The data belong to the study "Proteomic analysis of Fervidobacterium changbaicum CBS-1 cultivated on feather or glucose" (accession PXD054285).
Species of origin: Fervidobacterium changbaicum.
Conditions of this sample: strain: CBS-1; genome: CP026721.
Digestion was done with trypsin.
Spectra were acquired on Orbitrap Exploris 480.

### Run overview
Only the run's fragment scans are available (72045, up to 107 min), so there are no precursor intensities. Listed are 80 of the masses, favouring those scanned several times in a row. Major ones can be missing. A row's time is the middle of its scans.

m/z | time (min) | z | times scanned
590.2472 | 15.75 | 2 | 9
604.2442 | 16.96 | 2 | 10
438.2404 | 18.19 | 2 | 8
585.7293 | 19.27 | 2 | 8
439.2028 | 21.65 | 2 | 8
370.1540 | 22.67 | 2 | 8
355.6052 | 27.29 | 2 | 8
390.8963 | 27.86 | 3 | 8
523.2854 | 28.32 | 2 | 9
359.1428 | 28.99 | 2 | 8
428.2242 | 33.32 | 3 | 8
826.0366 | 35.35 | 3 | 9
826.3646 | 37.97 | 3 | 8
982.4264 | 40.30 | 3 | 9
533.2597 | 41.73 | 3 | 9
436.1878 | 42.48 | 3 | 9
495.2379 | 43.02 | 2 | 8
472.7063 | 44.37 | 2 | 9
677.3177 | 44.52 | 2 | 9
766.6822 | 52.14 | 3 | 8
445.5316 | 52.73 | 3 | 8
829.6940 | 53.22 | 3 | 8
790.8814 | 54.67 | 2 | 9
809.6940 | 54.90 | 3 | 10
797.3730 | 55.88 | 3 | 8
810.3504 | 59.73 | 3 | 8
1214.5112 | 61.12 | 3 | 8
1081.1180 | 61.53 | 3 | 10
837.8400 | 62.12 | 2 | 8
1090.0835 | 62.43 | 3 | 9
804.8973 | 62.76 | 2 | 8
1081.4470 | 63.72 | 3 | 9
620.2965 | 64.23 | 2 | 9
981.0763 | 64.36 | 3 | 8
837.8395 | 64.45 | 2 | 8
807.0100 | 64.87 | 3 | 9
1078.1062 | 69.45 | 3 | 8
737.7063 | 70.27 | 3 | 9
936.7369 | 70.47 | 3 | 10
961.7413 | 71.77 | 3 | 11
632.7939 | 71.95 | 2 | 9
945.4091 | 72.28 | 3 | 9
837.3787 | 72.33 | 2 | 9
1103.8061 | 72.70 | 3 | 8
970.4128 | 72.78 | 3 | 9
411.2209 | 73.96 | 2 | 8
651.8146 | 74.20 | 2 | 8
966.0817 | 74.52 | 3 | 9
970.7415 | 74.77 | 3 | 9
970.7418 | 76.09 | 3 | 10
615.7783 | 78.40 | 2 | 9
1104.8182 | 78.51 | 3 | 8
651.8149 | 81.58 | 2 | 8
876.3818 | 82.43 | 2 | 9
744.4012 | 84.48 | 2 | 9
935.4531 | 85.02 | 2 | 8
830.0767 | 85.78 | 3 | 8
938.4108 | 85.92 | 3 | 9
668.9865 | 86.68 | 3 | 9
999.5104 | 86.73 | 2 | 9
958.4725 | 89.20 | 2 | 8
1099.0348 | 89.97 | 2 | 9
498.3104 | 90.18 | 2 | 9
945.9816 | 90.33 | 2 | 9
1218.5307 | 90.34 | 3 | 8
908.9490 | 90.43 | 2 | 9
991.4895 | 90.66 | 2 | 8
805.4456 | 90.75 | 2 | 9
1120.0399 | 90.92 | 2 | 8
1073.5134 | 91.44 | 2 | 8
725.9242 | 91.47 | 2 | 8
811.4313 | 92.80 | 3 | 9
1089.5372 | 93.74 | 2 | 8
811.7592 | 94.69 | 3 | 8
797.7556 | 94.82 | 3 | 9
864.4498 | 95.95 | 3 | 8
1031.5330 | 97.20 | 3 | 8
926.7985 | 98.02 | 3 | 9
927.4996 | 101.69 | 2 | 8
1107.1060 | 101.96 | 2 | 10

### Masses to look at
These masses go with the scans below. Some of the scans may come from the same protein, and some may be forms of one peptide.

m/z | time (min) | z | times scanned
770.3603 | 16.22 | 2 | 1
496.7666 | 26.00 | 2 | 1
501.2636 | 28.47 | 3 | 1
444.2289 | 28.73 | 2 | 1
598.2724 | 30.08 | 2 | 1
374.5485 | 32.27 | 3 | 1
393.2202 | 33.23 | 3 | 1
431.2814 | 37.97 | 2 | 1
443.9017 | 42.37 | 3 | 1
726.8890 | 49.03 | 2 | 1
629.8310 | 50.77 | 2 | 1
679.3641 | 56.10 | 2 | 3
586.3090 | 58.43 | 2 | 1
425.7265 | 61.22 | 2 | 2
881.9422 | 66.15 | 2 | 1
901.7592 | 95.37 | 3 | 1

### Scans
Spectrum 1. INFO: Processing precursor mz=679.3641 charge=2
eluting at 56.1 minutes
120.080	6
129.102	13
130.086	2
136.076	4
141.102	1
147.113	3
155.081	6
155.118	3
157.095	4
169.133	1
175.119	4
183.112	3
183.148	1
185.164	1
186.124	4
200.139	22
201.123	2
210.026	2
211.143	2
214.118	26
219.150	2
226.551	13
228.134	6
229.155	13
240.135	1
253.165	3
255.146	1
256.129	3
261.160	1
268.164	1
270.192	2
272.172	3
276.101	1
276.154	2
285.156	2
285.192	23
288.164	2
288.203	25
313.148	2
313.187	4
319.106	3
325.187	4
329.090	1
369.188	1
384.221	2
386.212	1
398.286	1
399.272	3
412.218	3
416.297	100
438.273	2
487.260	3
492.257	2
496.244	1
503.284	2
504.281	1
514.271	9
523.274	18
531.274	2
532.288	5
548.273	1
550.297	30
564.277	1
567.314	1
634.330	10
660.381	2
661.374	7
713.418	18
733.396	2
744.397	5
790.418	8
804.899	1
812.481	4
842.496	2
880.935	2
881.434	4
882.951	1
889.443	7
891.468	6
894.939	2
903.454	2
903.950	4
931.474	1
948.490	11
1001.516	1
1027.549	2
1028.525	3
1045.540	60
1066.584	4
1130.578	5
Rank 1: VGGVPGTGVFTNPR
How sure: near certain, 99%
Close rivals: none in contention
Fragment assignments: y1 +R at 175.119, y2 +P at 272.172, y3 +N at 386.212, y4 +T at 487.260, y5 +F at 634.330, y6 +V at 733.396, y7 +G at 790.418, y8 +T at 891.468, y9 +G at 948.490, y10 +P at 1045.540, y10²⁺ at 523.274, b2 +VG at 157.095, b3 +G at 214.118, b4 +V at 313.187, y2-NH3 at 255.146, y3-NH3 at 369.188, y10-NH3 at 1028.525, y10-H2O²⁺ at 514.271, b7-H2O at 550.297, a2 at 129.102, a3 at 186.124, a4 at 285.192, internal PGT at 256.129, internal TNP at 313.148, internal PGTGV at 412.218, immonium F at 120.080

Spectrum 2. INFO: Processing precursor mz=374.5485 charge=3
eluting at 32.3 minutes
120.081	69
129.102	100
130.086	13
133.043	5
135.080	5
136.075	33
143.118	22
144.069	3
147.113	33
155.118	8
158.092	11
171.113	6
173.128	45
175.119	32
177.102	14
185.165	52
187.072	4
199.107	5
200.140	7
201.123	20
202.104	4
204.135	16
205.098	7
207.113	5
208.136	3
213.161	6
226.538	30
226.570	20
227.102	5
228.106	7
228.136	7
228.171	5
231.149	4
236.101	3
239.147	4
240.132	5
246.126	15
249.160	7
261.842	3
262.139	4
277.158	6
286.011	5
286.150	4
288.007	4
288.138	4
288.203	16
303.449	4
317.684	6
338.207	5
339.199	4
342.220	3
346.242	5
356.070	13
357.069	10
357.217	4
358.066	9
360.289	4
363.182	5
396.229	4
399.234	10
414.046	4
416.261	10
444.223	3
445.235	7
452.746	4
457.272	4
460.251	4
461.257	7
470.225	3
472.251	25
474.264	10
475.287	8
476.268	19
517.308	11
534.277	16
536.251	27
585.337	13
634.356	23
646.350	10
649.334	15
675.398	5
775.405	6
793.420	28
Rank 1: TVKFETQLR
How sure: near certain, 99%
Close rivals: none in contention
Fragment assignments: y1 +R at 175.119, y2 +L at 288.203, y3 +Q at 416.261, y4 +T at 517.308, y5 +E at 646.350, y6 +F at 793.420, y7²⁺ +K at 461.257, b2 +TV at 201.123, b8²⁺ at 474.264, y1-NH3 at 158.092, y3-NH3 at 399.234, y6-H2O at 775.405, y7-NH3²⁺ at 452.746, a2 at 173.128, immonium F at 120.081

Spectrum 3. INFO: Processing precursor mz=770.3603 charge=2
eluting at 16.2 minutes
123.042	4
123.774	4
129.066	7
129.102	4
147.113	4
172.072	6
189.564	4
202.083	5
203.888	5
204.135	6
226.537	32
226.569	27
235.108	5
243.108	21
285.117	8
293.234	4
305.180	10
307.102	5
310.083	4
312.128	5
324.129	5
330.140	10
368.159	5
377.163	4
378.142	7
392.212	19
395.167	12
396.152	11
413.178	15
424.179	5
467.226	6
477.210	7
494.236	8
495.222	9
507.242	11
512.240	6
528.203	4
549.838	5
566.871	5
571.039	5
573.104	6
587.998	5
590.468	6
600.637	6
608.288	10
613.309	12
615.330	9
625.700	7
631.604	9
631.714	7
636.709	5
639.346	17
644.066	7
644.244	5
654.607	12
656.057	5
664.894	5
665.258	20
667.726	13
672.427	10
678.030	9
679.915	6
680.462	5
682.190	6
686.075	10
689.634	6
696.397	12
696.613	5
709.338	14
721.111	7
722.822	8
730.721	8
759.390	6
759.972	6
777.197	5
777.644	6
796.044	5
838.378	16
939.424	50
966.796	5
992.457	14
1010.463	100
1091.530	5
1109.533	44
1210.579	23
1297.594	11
Rank 1: AGNSTVATETTDSTGK
How sure: near certain, 99%
Close rivals: none in contention
Fragment assignments: y1 +K at 147.113, y2 +G at 204.135, y3 +T at 305.180, y4 +S at 392.212, y5 +D at 507.242, y6 +T at 608.288, y7 +T at 709.338, y8 +E at 838.378, y9 +T at 939.424, y10 +A at 1010.463, y11 +V at 1109.533, y12 +T at 1210.579, b2 +AG at 129.066, b3 +N at 243.108, b4 +S at 330.140, y1-H2O at 129.102, y10-H2O at 992.457, y11-H2O at 1091.530, b4-H2O at 312.128, b5-H2O at 413.178, b6-H2O at 512.240, internal GN at 172.072, internal NS at 202.083

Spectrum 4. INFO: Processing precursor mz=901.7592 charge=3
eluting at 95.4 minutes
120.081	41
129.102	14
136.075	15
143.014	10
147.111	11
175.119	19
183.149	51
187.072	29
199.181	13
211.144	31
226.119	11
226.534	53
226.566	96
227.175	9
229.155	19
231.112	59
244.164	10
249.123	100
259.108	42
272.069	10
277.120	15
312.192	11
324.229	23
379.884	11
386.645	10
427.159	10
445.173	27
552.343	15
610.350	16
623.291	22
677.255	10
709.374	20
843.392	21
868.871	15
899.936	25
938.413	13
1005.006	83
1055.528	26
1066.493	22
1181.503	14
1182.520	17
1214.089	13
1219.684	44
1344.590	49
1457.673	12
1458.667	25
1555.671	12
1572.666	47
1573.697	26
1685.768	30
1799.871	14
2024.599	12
Rank 1: EFEGMTPILIDIYDQNDNRYEK
How sure: near certain, 99%
Close rivals: none in contention
Fragment assignments: y1 +K at 147.111, y5 at 709.374, y8 +QND at 1066.493, y9 +D at 1181.503, y10 +Y at 1344.590, y11 +I at 1457.673, y12 +D at 1572.666, y13 +I at 1685.768, y13²⁺ at 843.392, y14²⁺ +L at 899.936, y16²⁺ +PI at 1005.006, y17²⁺ +T at 1055.528, y20²⁺ +EGM at 1214.089, b2 +EF at 277.120, y1-H2O at 129.102, y12-NH3 at 1555.671, b2-H2O at 259.108, b4-H2O at 445.173, b6-H2O at 677.255, a2 at 249.123, internal PI-CO at 183.149, internal EG at 187.072, internal IL-CO at 199.181, internal PI at 211.144, internal IL at 227.175, internal TPI at 312.192, internal PIL at 324.229, internal PILID at 552.343, immonium F at 120.081, immonium Y at 136.075

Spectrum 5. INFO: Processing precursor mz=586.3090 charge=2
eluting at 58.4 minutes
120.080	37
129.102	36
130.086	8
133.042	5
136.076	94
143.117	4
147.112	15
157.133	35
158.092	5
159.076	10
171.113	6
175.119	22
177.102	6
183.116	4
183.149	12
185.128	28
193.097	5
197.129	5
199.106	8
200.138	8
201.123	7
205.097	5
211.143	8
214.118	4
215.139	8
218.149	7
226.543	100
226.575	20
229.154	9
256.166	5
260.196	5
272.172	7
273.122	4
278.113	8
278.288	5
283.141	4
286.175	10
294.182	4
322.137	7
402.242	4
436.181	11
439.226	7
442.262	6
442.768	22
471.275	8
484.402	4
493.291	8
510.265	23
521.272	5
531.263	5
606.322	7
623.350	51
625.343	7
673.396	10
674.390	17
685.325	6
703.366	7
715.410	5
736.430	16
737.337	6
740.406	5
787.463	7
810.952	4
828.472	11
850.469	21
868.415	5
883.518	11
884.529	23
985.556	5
Rank 1: TGYNIIAYTR
How sure: near certain, 99%
Close rivals: none in contention
Fragment assignments: y1 +R at 175.119, y3 +YT at 439.226, y4 +A at 510.265, y5 +I at 623.350, y6 +I at 736.430, y7 +N at 850.469, b2 +TG at 159.076, b3 +Y at 322.137, b4 +N at 436.181, y1-NH3 at 158.092, y5-NH3 at 606.322, b5-H2O at 531.263, immonium Y at 136.076

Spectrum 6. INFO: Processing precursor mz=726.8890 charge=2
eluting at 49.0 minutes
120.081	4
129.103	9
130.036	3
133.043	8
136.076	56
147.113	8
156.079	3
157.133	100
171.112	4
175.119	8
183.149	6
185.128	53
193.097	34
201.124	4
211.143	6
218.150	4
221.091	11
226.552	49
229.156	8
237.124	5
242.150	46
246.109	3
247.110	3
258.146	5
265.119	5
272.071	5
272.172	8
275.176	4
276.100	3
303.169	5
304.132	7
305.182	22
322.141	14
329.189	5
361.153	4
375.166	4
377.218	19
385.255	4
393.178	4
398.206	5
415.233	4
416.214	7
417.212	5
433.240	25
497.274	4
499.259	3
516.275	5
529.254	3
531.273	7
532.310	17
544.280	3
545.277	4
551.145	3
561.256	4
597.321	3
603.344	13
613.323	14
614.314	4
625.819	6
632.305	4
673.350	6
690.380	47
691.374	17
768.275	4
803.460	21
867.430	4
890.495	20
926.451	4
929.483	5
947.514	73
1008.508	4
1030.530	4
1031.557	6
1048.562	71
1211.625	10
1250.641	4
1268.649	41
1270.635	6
Rank 1: AIGYTGSISAVQSAK
How sure: near certain, 99%
Close rivals: none in contention
Fragment assignments: y1 +K at 147.113, y2 +A at 218.150, y3 +S at 305.182, y4 +Q at 433.240, y5 +V at 532.310, y6 +A at 603.344, y7 +S at 690.380, y8 +I at 803.460, y9 +S at 890.495, y10 +G at 947.514, y11 +T at 1048.562, y12 +Y at 1211.625, y13 +G at 1268.649, y14²⁺ +I at 691.374, b2 +AI at 185.128, b3 +G at 242.150, y1-H2O at 129.103, y2-NH3 at 201.124, y4-H2O at 415.233, y4-NH3 at 416.214, y7-NH3 at 673.350, y11-NH3²⁺ at 516.275, y13-H2O at 1250.641, y13-H2O²⁺ at 625.819, b6-H2O at 545.277, b7-H2O at 632.305, a2 at 157.133, internal IG at 171.112, internal GY-CO at 193.097, internal GY at 221.091, internal YT-CO at 237.124, internal TGS at 246.109, internal GSI at 258.146, internal YT at 265.119, internal GYT at 322.141, immonium Y at 136.076

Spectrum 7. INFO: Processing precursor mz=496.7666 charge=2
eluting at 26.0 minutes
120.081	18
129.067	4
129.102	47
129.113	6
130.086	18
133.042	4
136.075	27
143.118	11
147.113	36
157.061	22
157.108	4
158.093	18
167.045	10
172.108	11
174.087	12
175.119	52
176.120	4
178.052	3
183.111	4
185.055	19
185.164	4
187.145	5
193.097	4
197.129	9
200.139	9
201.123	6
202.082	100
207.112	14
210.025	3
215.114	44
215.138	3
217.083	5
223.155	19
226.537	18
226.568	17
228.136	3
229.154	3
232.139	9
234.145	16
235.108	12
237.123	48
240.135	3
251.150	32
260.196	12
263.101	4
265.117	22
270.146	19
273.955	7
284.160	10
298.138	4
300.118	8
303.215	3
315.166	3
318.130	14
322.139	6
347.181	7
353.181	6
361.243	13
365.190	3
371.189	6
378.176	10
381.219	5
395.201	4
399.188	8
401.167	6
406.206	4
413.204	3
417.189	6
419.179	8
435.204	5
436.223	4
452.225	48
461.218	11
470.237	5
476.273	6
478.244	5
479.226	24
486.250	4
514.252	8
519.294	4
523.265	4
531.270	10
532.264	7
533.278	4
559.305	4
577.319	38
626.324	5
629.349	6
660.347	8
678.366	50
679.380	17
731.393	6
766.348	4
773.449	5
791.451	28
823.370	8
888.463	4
Rank 1: SNLTTDTIK
How sure: near certain, 99%
Close rivals: none in contention
Fragment assignments: y1 +K at 147.113, y2 +I at 260.196, y3 +T at 361.243, y4 +D at 476.273, y5 +T at 577.319, y6 +T at 678.366, y7 +L at 791.451, b2 +SN at 202.082, b3 +L at 315.166, y1-H2O at 129.102, y1-NH3 at 130.086, y5-H2O at 559.305, y8-NH3 at 888.463, b2-NH3 at 185.055, b3-NH3 at 298.138, b4-NH3 at 399.188, a2 at 174.087, internal TTD-H2O at 300.118, internal TTD at 318.130, internal TTDT at 419.179

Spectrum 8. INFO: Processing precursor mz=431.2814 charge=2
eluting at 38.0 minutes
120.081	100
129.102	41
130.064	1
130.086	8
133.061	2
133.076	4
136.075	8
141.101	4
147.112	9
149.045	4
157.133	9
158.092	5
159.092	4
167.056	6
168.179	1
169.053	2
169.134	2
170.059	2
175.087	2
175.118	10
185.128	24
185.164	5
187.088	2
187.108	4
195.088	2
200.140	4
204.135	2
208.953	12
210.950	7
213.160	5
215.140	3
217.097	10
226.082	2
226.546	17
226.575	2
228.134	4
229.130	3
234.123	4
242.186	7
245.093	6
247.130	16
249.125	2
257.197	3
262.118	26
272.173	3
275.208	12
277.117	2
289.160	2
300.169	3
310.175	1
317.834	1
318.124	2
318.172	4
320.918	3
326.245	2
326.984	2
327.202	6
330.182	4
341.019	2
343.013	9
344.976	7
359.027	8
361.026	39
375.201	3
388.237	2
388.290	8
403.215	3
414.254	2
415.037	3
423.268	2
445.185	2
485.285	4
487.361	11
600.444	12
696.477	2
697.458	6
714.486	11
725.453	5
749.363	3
Rank 1: FNIVLKK
How sure: near certain, 99%
Close rivals: none in contention
Fragment assignments: y1 +K at 147.112, y2 +K at 275.208, y3 +L at 388.290, y4 +V at 487.361, y5 +I at 600.444, y6 +N at 714.486, b2 +FN at 262.118, b3 +I at 375.201, y1-H2O at 129.102, y1-NH3 at 130.086, y2-H2O at 257.197, y6-NH3 at 697.458, b2-NH3 at 245.093, a2 at 234.123, internal IVL at 326.245, internal NIV at 327.202, immonium F at 120.081

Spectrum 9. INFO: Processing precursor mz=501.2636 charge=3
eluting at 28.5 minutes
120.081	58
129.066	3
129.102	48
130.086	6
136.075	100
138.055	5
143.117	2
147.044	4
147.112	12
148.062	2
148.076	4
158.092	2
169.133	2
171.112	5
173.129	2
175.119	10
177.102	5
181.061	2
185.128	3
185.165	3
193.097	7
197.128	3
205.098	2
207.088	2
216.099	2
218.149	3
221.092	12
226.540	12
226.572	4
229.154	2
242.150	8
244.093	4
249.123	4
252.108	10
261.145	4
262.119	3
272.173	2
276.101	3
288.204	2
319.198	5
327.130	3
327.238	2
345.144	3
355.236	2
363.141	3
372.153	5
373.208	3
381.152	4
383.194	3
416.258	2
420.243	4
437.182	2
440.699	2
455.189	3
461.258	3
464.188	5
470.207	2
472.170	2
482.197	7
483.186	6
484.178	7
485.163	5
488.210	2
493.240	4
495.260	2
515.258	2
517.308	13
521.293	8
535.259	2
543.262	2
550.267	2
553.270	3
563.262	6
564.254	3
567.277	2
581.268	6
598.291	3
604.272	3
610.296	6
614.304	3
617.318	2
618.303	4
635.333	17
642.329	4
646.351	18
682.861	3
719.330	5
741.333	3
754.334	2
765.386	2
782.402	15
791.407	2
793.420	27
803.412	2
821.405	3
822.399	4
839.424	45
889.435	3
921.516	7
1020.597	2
Relative to scan 2, this peptide measures about 380.15 Da heavier. Recurring here: that scan's y1, y2, y3, y4, y5, y6 and y7²⁺. Moved by the same mass: that scan's b2 to 581.268 (b5 here).
Rank 1: HNETVKFETQLR
How sure: near certain, 99%
Close rivals: none in contention
Fragment assignments: y1 +R at 175.119, y2 +L at 288.204, y3 +Q at 416.258, y4 +T at 517.308, y5 +E at 646.351, y6 +F at 793.420, y7 +K at 921.516, y7²⁺ at 461.258, y11²⁺ at 682.861, b2 +HN at 252.108, b3 +E at 381.152, b4 +T at 482.197, b5 +V at 581.268, b8²⁺ +KFE at 493.240, y1-NH3 at 158.092, b3-H2O at 363.141, b4-H2O at 464.188, b5-H2O at 563.262, a5 at 553.270, prec-H2O³⁺ at 495.260, immonium F at 120.081
Probably mixed in: YGFNTTTAK [z=2] - y1 at 147.112, y2 at 218.149, b2 at 221.092, y3 at 319.198, y4 at 420.243, y5 at 521.293, y6 at 635.333, y7 at 782.402, y8 at 839.424

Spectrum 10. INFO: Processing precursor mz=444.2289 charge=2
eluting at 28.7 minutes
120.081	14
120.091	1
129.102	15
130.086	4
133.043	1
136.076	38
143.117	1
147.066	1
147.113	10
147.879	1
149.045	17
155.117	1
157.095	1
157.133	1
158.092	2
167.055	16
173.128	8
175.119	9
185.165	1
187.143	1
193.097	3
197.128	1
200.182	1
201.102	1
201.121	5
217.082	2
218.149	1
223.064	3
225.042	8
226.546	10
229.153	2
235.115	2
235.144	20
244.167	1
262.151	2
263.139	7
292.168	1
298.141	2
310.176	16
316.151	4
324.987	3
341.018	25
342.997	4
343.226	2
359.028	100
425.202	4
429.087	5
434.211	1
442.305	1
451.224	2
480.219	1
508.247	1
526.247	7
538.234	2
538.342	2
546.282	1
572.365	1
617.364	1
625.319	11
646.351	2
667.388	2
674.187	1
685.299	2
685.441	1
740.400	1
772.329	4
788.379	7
Rank 1: VYVTDYK
How sure: near certain, 99%
Close rivals: none in contention
Fragment assignments: y1 +K at 147.113, y2 +Y at 310.176, y3 +D at 425.202, y4 +T at 526.247, y5 +V at 625.319, y6 +Y at 788.379, b2 +VY at 263.139, y1-H2O at 129.102, y1-NH3 at 130.086, y2-H2O at 292.168, a2 at 235.144, internal VTD-H2O at 298.141, internal VTD at 316.151, immonium Y at 136.076

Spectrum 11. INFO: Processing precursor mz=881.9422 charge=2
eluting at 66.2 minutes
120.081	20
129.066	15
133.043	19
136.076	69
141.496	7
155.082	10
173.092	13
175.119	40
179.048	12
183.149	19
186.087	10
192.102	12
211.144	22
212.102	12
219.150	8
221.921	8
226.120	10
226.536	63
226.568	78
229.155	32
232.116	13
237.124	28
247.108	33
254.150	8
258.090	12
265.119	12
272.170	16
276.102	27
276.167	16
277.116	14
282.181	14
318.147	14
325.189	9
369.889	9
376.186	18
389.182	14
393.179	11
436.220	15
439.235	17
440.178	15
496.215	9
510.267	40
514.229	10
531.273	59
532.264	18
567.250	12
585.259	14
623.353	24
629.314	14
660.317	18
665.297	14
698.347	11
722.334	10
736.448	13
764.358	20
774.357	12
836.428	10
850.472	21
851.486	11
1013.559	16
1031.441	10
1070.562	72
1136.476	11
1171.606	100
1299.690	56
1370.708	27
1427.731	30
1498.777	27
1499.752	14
Relative to scan 5, the neutral mass is about 591.27 Da heavier. The peaks in common include scan 5's y1, y3, y4, y5 and y7.
Rank 1: YTAGAQTGYNIIAYTR
How sure: near certain, 99%
Close rivals: none in contention
Fragment assignments: y1 +R at 175.119, y2 +T at 276.167, y3 +Y at 439.235, y4 +A at 510.267, y5 +I at 623.353, y6 +I at 736.448, y7 +N at 850.472, y8 +Y at 1013.559, y9 +G at 1070.562, y10 +T at 1171.606, y11 +Q at 1299.690, y12 +A at 1370.708, y13 +G at 1427.731, y14 +A at 1498.777, b2 +YT at 265.119, b4 +AG at 393.179, b2-H2O at 247.108, b3-H2O at 318.147, a2 at 237.124, internal AG at 129.066, internal TA-H2O at 155.082, internal TA at 173.092, immonium Y at 136.076

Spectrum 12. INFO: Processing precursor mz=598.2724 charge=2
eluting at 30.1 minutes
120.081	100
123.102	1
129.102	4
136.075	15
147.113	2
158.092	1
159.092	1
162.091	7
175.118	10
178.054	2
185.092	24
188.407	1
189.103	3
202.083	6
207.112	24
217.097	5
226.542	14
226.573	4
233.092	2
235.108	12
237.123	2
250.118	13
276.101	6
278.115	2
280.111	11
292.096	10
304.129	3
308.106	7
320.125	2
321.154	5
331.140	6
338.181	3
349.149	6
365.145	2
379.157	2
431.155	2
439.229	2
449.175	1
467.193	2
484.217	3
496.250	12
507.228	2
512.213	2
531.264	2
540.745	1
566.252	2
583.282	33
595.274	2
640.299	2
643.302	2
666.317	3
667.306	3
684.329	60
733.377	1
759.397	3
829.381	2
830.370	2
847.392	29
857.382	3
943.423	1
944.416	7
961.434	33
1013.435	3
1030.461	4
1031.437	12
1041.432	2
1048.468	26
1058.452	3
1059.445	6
Rank 1: FSNYTSGTYR
How sure: near certain, 99%
Close rivals: none in contention
Fragment assignments: y1 +R at 175.118, y2 +Y at 338.181, y3 +T at 439.229, y4 +G at 496.250, y5 +S at 583.282, y6 +T at 684.329, y7 +Y at 847.392, y8 +N at 961.434, y9 +S at 1048.468, b2 +FS at 235.108, b3 +N at 349.149, b4 +Y at 512.213, y1-NH3 at 158.092, y5-NH3 at 566.252, y6-H2O at 666.317, y6-NH3 at 667.306, y7-H2O at 829.381, y7-NH3 at 830.370, y8-H2O at 943.423, y8-NH3 at 944.416, y9-H2O at 1030.461, y9-NH3 at 1031.437, b2-H2O at 217.097, b3-H2O at 331.140, a2 at 207.112, a3 at 321.154, a4 at 484.217, internal SN at 202.083, internal NY-CO at 250.118, internal NY at 278.115, internal SNY at 365.145, internal NYT at 379.157, immonium F at 120.081, immonium Y at 136.075

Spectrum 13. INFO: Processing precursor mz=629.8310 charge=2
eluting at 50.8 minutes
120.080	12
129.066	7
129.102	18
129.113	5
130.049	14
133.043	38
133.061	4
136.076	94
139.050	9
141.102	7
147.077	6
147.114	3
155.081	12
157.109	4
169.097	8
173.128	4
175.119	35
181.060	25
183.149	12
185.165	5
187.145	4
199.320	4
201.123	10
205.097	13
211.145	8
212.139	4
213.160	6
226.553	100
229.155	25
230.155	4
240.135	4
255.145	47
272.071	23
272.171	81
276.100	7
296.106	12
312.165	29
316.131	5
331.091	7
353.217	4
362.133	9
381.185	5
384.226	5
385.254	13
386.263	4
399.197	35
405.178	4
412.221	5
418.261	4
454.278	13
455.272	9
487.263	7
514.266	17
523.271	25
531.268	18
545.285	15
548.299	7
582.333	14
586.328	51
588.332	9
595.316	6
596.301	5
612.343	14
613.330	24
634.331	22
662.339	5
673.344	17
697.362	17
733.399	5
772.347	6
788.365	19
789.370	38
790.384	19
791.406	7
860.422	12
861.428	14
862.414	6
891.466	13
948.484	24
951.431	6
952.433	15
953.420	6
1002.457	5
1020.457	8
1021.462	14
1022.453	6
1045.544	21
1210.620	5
Compared with scan 1, the neutral mass is about 99.07 Da lighter. Shared peaks include that scan's y2, y4, y5, y6, y8, y9, y10 and y10²⁺.
Rank 1: GGVPGTGVFTNPR
How sure: near certain, 99%
Close rivals: none in contention
Fragment assignments: y1 +R at 175.119, y2 +P at 272.171, y4 +TN at 487.263, y5 +F at 634.331, y6 +V at 733.399, y8 +TG at 891.466, y9 +G at 948.484, y10 +P at 1045.544, y10²⁺ at 523.271, y1-H2O at 157.109, y2-NH3 at 255.145, y10-H2O²⁺ at 514.266, internal PGTGV at 412.221, immonium F at 120.080, immonium R at 129.113

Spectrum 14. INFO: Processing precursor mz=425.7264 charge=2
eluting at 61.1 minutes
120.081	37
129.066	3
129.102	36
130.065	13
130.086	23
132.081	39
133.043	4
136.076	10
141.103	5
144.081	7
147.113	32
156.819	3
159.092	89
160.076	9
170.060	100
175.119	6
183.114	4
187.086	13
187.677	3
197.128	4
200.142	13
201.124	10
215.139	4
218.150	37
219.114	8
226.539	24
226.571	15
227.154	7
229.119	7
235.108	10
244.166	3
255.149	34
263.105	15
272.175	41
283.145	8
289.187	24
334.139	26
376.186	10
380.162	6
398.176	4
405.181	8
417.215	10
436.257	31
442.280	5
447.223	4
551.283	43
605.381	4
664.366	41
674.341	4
Rank 1: WIDFAAK
How sure: near certain, 99%
Close rivals: none in contention
Fragment assignments: y1 +K at 147.113, y2 +A at 218.150, y3 +A at 289.187, y4 +F at 436.257, y5 +D at 551.283, y6 +I at 664.366, y1-H2O at 129.102, y1-NH3 at 130.086, y2-NH3 at 201.124, a2 at 272.175, prec-NH3²⁺ at 417.215, internal FA at 219.114, internal ID at 229.119, internal DFA at 334.139, internal IDF at 376.186, internal IDFA at 447.223, immonium F at 120.081, immonium W at 159.092

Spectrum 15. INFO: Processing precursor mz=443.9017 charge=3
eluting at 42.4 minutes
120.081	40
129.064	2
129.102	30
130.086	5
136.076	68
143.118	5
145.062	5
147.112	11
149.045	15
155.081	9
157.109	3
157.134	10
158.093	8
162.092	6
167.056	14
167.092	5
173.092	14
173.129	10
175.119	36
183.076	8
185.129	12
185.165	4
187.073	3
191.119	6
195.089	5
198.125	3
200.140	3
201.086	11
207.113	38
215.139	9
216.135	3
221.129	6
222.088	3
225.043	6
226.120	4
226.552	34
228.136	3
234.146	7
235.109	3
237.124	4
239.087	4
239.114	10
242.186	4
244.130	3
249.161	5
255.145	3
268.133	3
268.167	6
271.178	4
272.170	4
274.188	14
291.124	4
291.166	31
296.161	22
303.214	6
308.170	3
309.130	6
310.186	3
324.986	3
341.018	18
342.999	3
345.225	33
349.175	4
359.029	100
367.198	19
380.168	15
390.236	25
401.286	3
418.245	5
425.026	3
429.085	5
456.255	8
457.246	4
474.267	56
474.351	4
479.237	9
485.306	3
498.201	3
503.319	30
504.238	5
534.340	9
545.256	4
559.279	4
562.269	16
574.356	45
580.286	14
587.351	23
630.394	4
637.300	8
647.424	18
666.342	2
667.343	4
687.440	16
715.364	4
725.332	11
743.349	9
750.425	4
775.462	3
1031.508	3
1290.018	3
Rank 1: NGHAVTYIEGLR
How sure: near certain, 99%
Close rivals: none in contention
Fragment assignments: y1 +R at 175.119, y3 +GL at 345.225, y4 +E at 474.267, y5 +I at 587.351, b3 +NGH at 309.130, b4 +A at 380.168, b5 +V at 479.237, b6 +T at 580.286, b7 +Y at 743.349, y1-H2O at 157.109, y1-NH3 at 158.093, y2-NH3 at 271.178, y4-H2O at 456.255, y4-NH3 at 457.246, y6-NH3²⁺ at 367.198, b6-H2O at 562.269, b7-H2O at 725.332, internal HAV at 308.170, immonium Y at 136.076

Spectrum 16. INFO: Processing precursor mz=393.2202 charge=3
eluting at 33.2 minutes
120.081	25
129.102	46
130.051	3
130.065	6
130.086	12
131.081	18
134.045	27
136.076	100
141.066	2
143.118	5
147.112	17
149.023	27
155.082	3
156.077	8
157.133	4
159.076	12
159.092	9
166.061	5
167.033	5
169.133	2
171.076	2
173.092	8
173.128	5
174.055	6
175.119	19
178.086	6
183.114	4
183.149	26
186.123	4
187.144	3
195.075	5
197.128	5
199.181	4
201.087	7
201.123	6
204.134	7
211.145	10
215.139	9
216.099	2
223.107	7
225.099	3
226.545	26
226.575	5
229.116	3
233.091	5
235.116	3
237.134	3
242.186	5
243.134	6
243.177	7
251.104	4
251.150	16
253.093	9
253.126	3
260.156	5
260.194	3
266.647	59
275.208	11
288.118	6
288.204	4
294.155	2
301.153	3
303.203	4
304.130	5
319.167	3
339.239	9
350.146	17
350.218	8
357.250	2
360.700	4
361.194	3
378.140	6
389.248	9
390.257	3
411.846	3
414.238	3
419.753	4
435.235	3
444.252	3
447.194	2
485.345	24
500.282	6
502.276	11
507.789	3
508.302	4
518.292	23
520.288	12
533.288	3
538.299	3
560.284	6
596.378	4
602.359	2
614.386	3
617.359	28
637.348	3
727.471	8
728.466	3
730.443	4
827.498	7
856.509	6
Rank 1: YSAELEPLKK
How sure: near certain, 99%
Close rivals: none in contention
Fragment assignments: y1 +K at 147.112, y2 +K at 275.208, y4 +PL at 485.345, y4²⁺ at 243.177, y5 +E at 614.386, y6 +L at 727.471, y7 +E at 856.509, y9²⁺ +SA at 507.789, b2 +YS at 251.104, y1-H2O at 129.102, y1-NH3 at 130.086, y5-H2O at 596.378, y7-H2O²⁺ at 419.753, b2-H2O at 233.091, b3-H2O at 304.130, a2 at 223.107, internal SAE at 288.118, internal PLK at 339.239, immonium Y at 136.076

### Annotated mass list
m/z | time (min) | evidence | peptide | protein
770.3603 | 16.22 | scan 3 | AGNSTVATETTDSTGK | Carboxypeptidase regulatory-like domain-containing protein (A0ABX5QRC4)
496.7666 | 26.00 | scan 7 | SNLTTDTIK | Carboxypeptidase regulatory-like domain-containing protein (A0ABX5QRC4)
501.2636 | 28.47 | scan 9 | HNETVKFETQLR | Carboxypeptidase regulatory-like domain-containing protein (A0ABX5QRC4)
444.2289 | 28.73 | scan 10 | VYVTDYK | Carboxypeptidase regulatory-like domain-containing protein (A0ABX5QRC4)
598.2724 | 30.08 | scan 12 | FSNYTSGTYR | Carboxypeptidase regulatory-like domain-containing protein (A0ABX5QRC4)
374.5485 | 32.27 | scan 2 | TVKFETQLR | Carboxypeptidase regulatory-like domain-containing protein (A0ABX5QRC4)
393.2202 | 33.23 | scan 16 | YSAELEPLKK | Carboxypeptidase regulatory-like domain-containing protein (A0ABX5QRC4)
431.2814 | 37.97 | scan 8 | FNIVLKK | Carboxypeptidase regulatory-like domain-containing protein (A0ABX5QRC4)
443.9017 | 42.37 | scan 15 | NGHAVTYIEGLR | Carboxypeptidase regulatory-like domain-containing protein (A0ABX5QRC4)
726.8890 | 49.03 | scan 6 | AIGYTGSISAVQSAK | Carboxypeptidase regulatory-like domain-containing protein (A0ABX5QRC4)
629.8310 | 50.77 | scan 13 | GGVPGTGVFTNPR | Carboxypeptidase regulatory-like domain-containing protein (A0ABX5QRC4)
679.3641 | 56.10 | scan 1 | VGGVPGTGVFTNPR | Carboxypeptidase regulatory-like domain-containing protein (A0ABX5QRC4)
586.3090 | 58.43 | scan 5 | TGYNIIAYTR | Carboxypeptidase regulatory-like domain-containing protein (A0ABX5QRC4)
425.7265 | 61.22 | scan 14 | WIDFAAK | Carboxypeptidase regulatory-like domain-containing protein (A0ABX5QRC4)
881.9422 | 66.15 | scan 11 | YTAGAQTGYNIIAYTR | Carboxypeptidase regulatory-like domain-containing protein (A0ABX5QRC4)
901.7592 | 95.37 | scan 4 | EFEGMTPILIDIYDQNDNRYEK | Carboxypeptidase regulatory-like domain-containing protein (A0ABX5QRC4)

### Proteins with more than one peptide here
- Scans 1, 2, 3, 4, 5, 6, 7, 8, 9, 10, 11, 12, 13, 14, 15 and 16: 16 peptides of Carboxypeptidase regulatory-like domain-containing protein (CBS1_04235, A0ABX5QRC4). These scans cover residues 305-311, 325-340, 354-372, 375-386, 417-425, 444-494, 516-531, 601-610 and 719-735 of its 798 residues.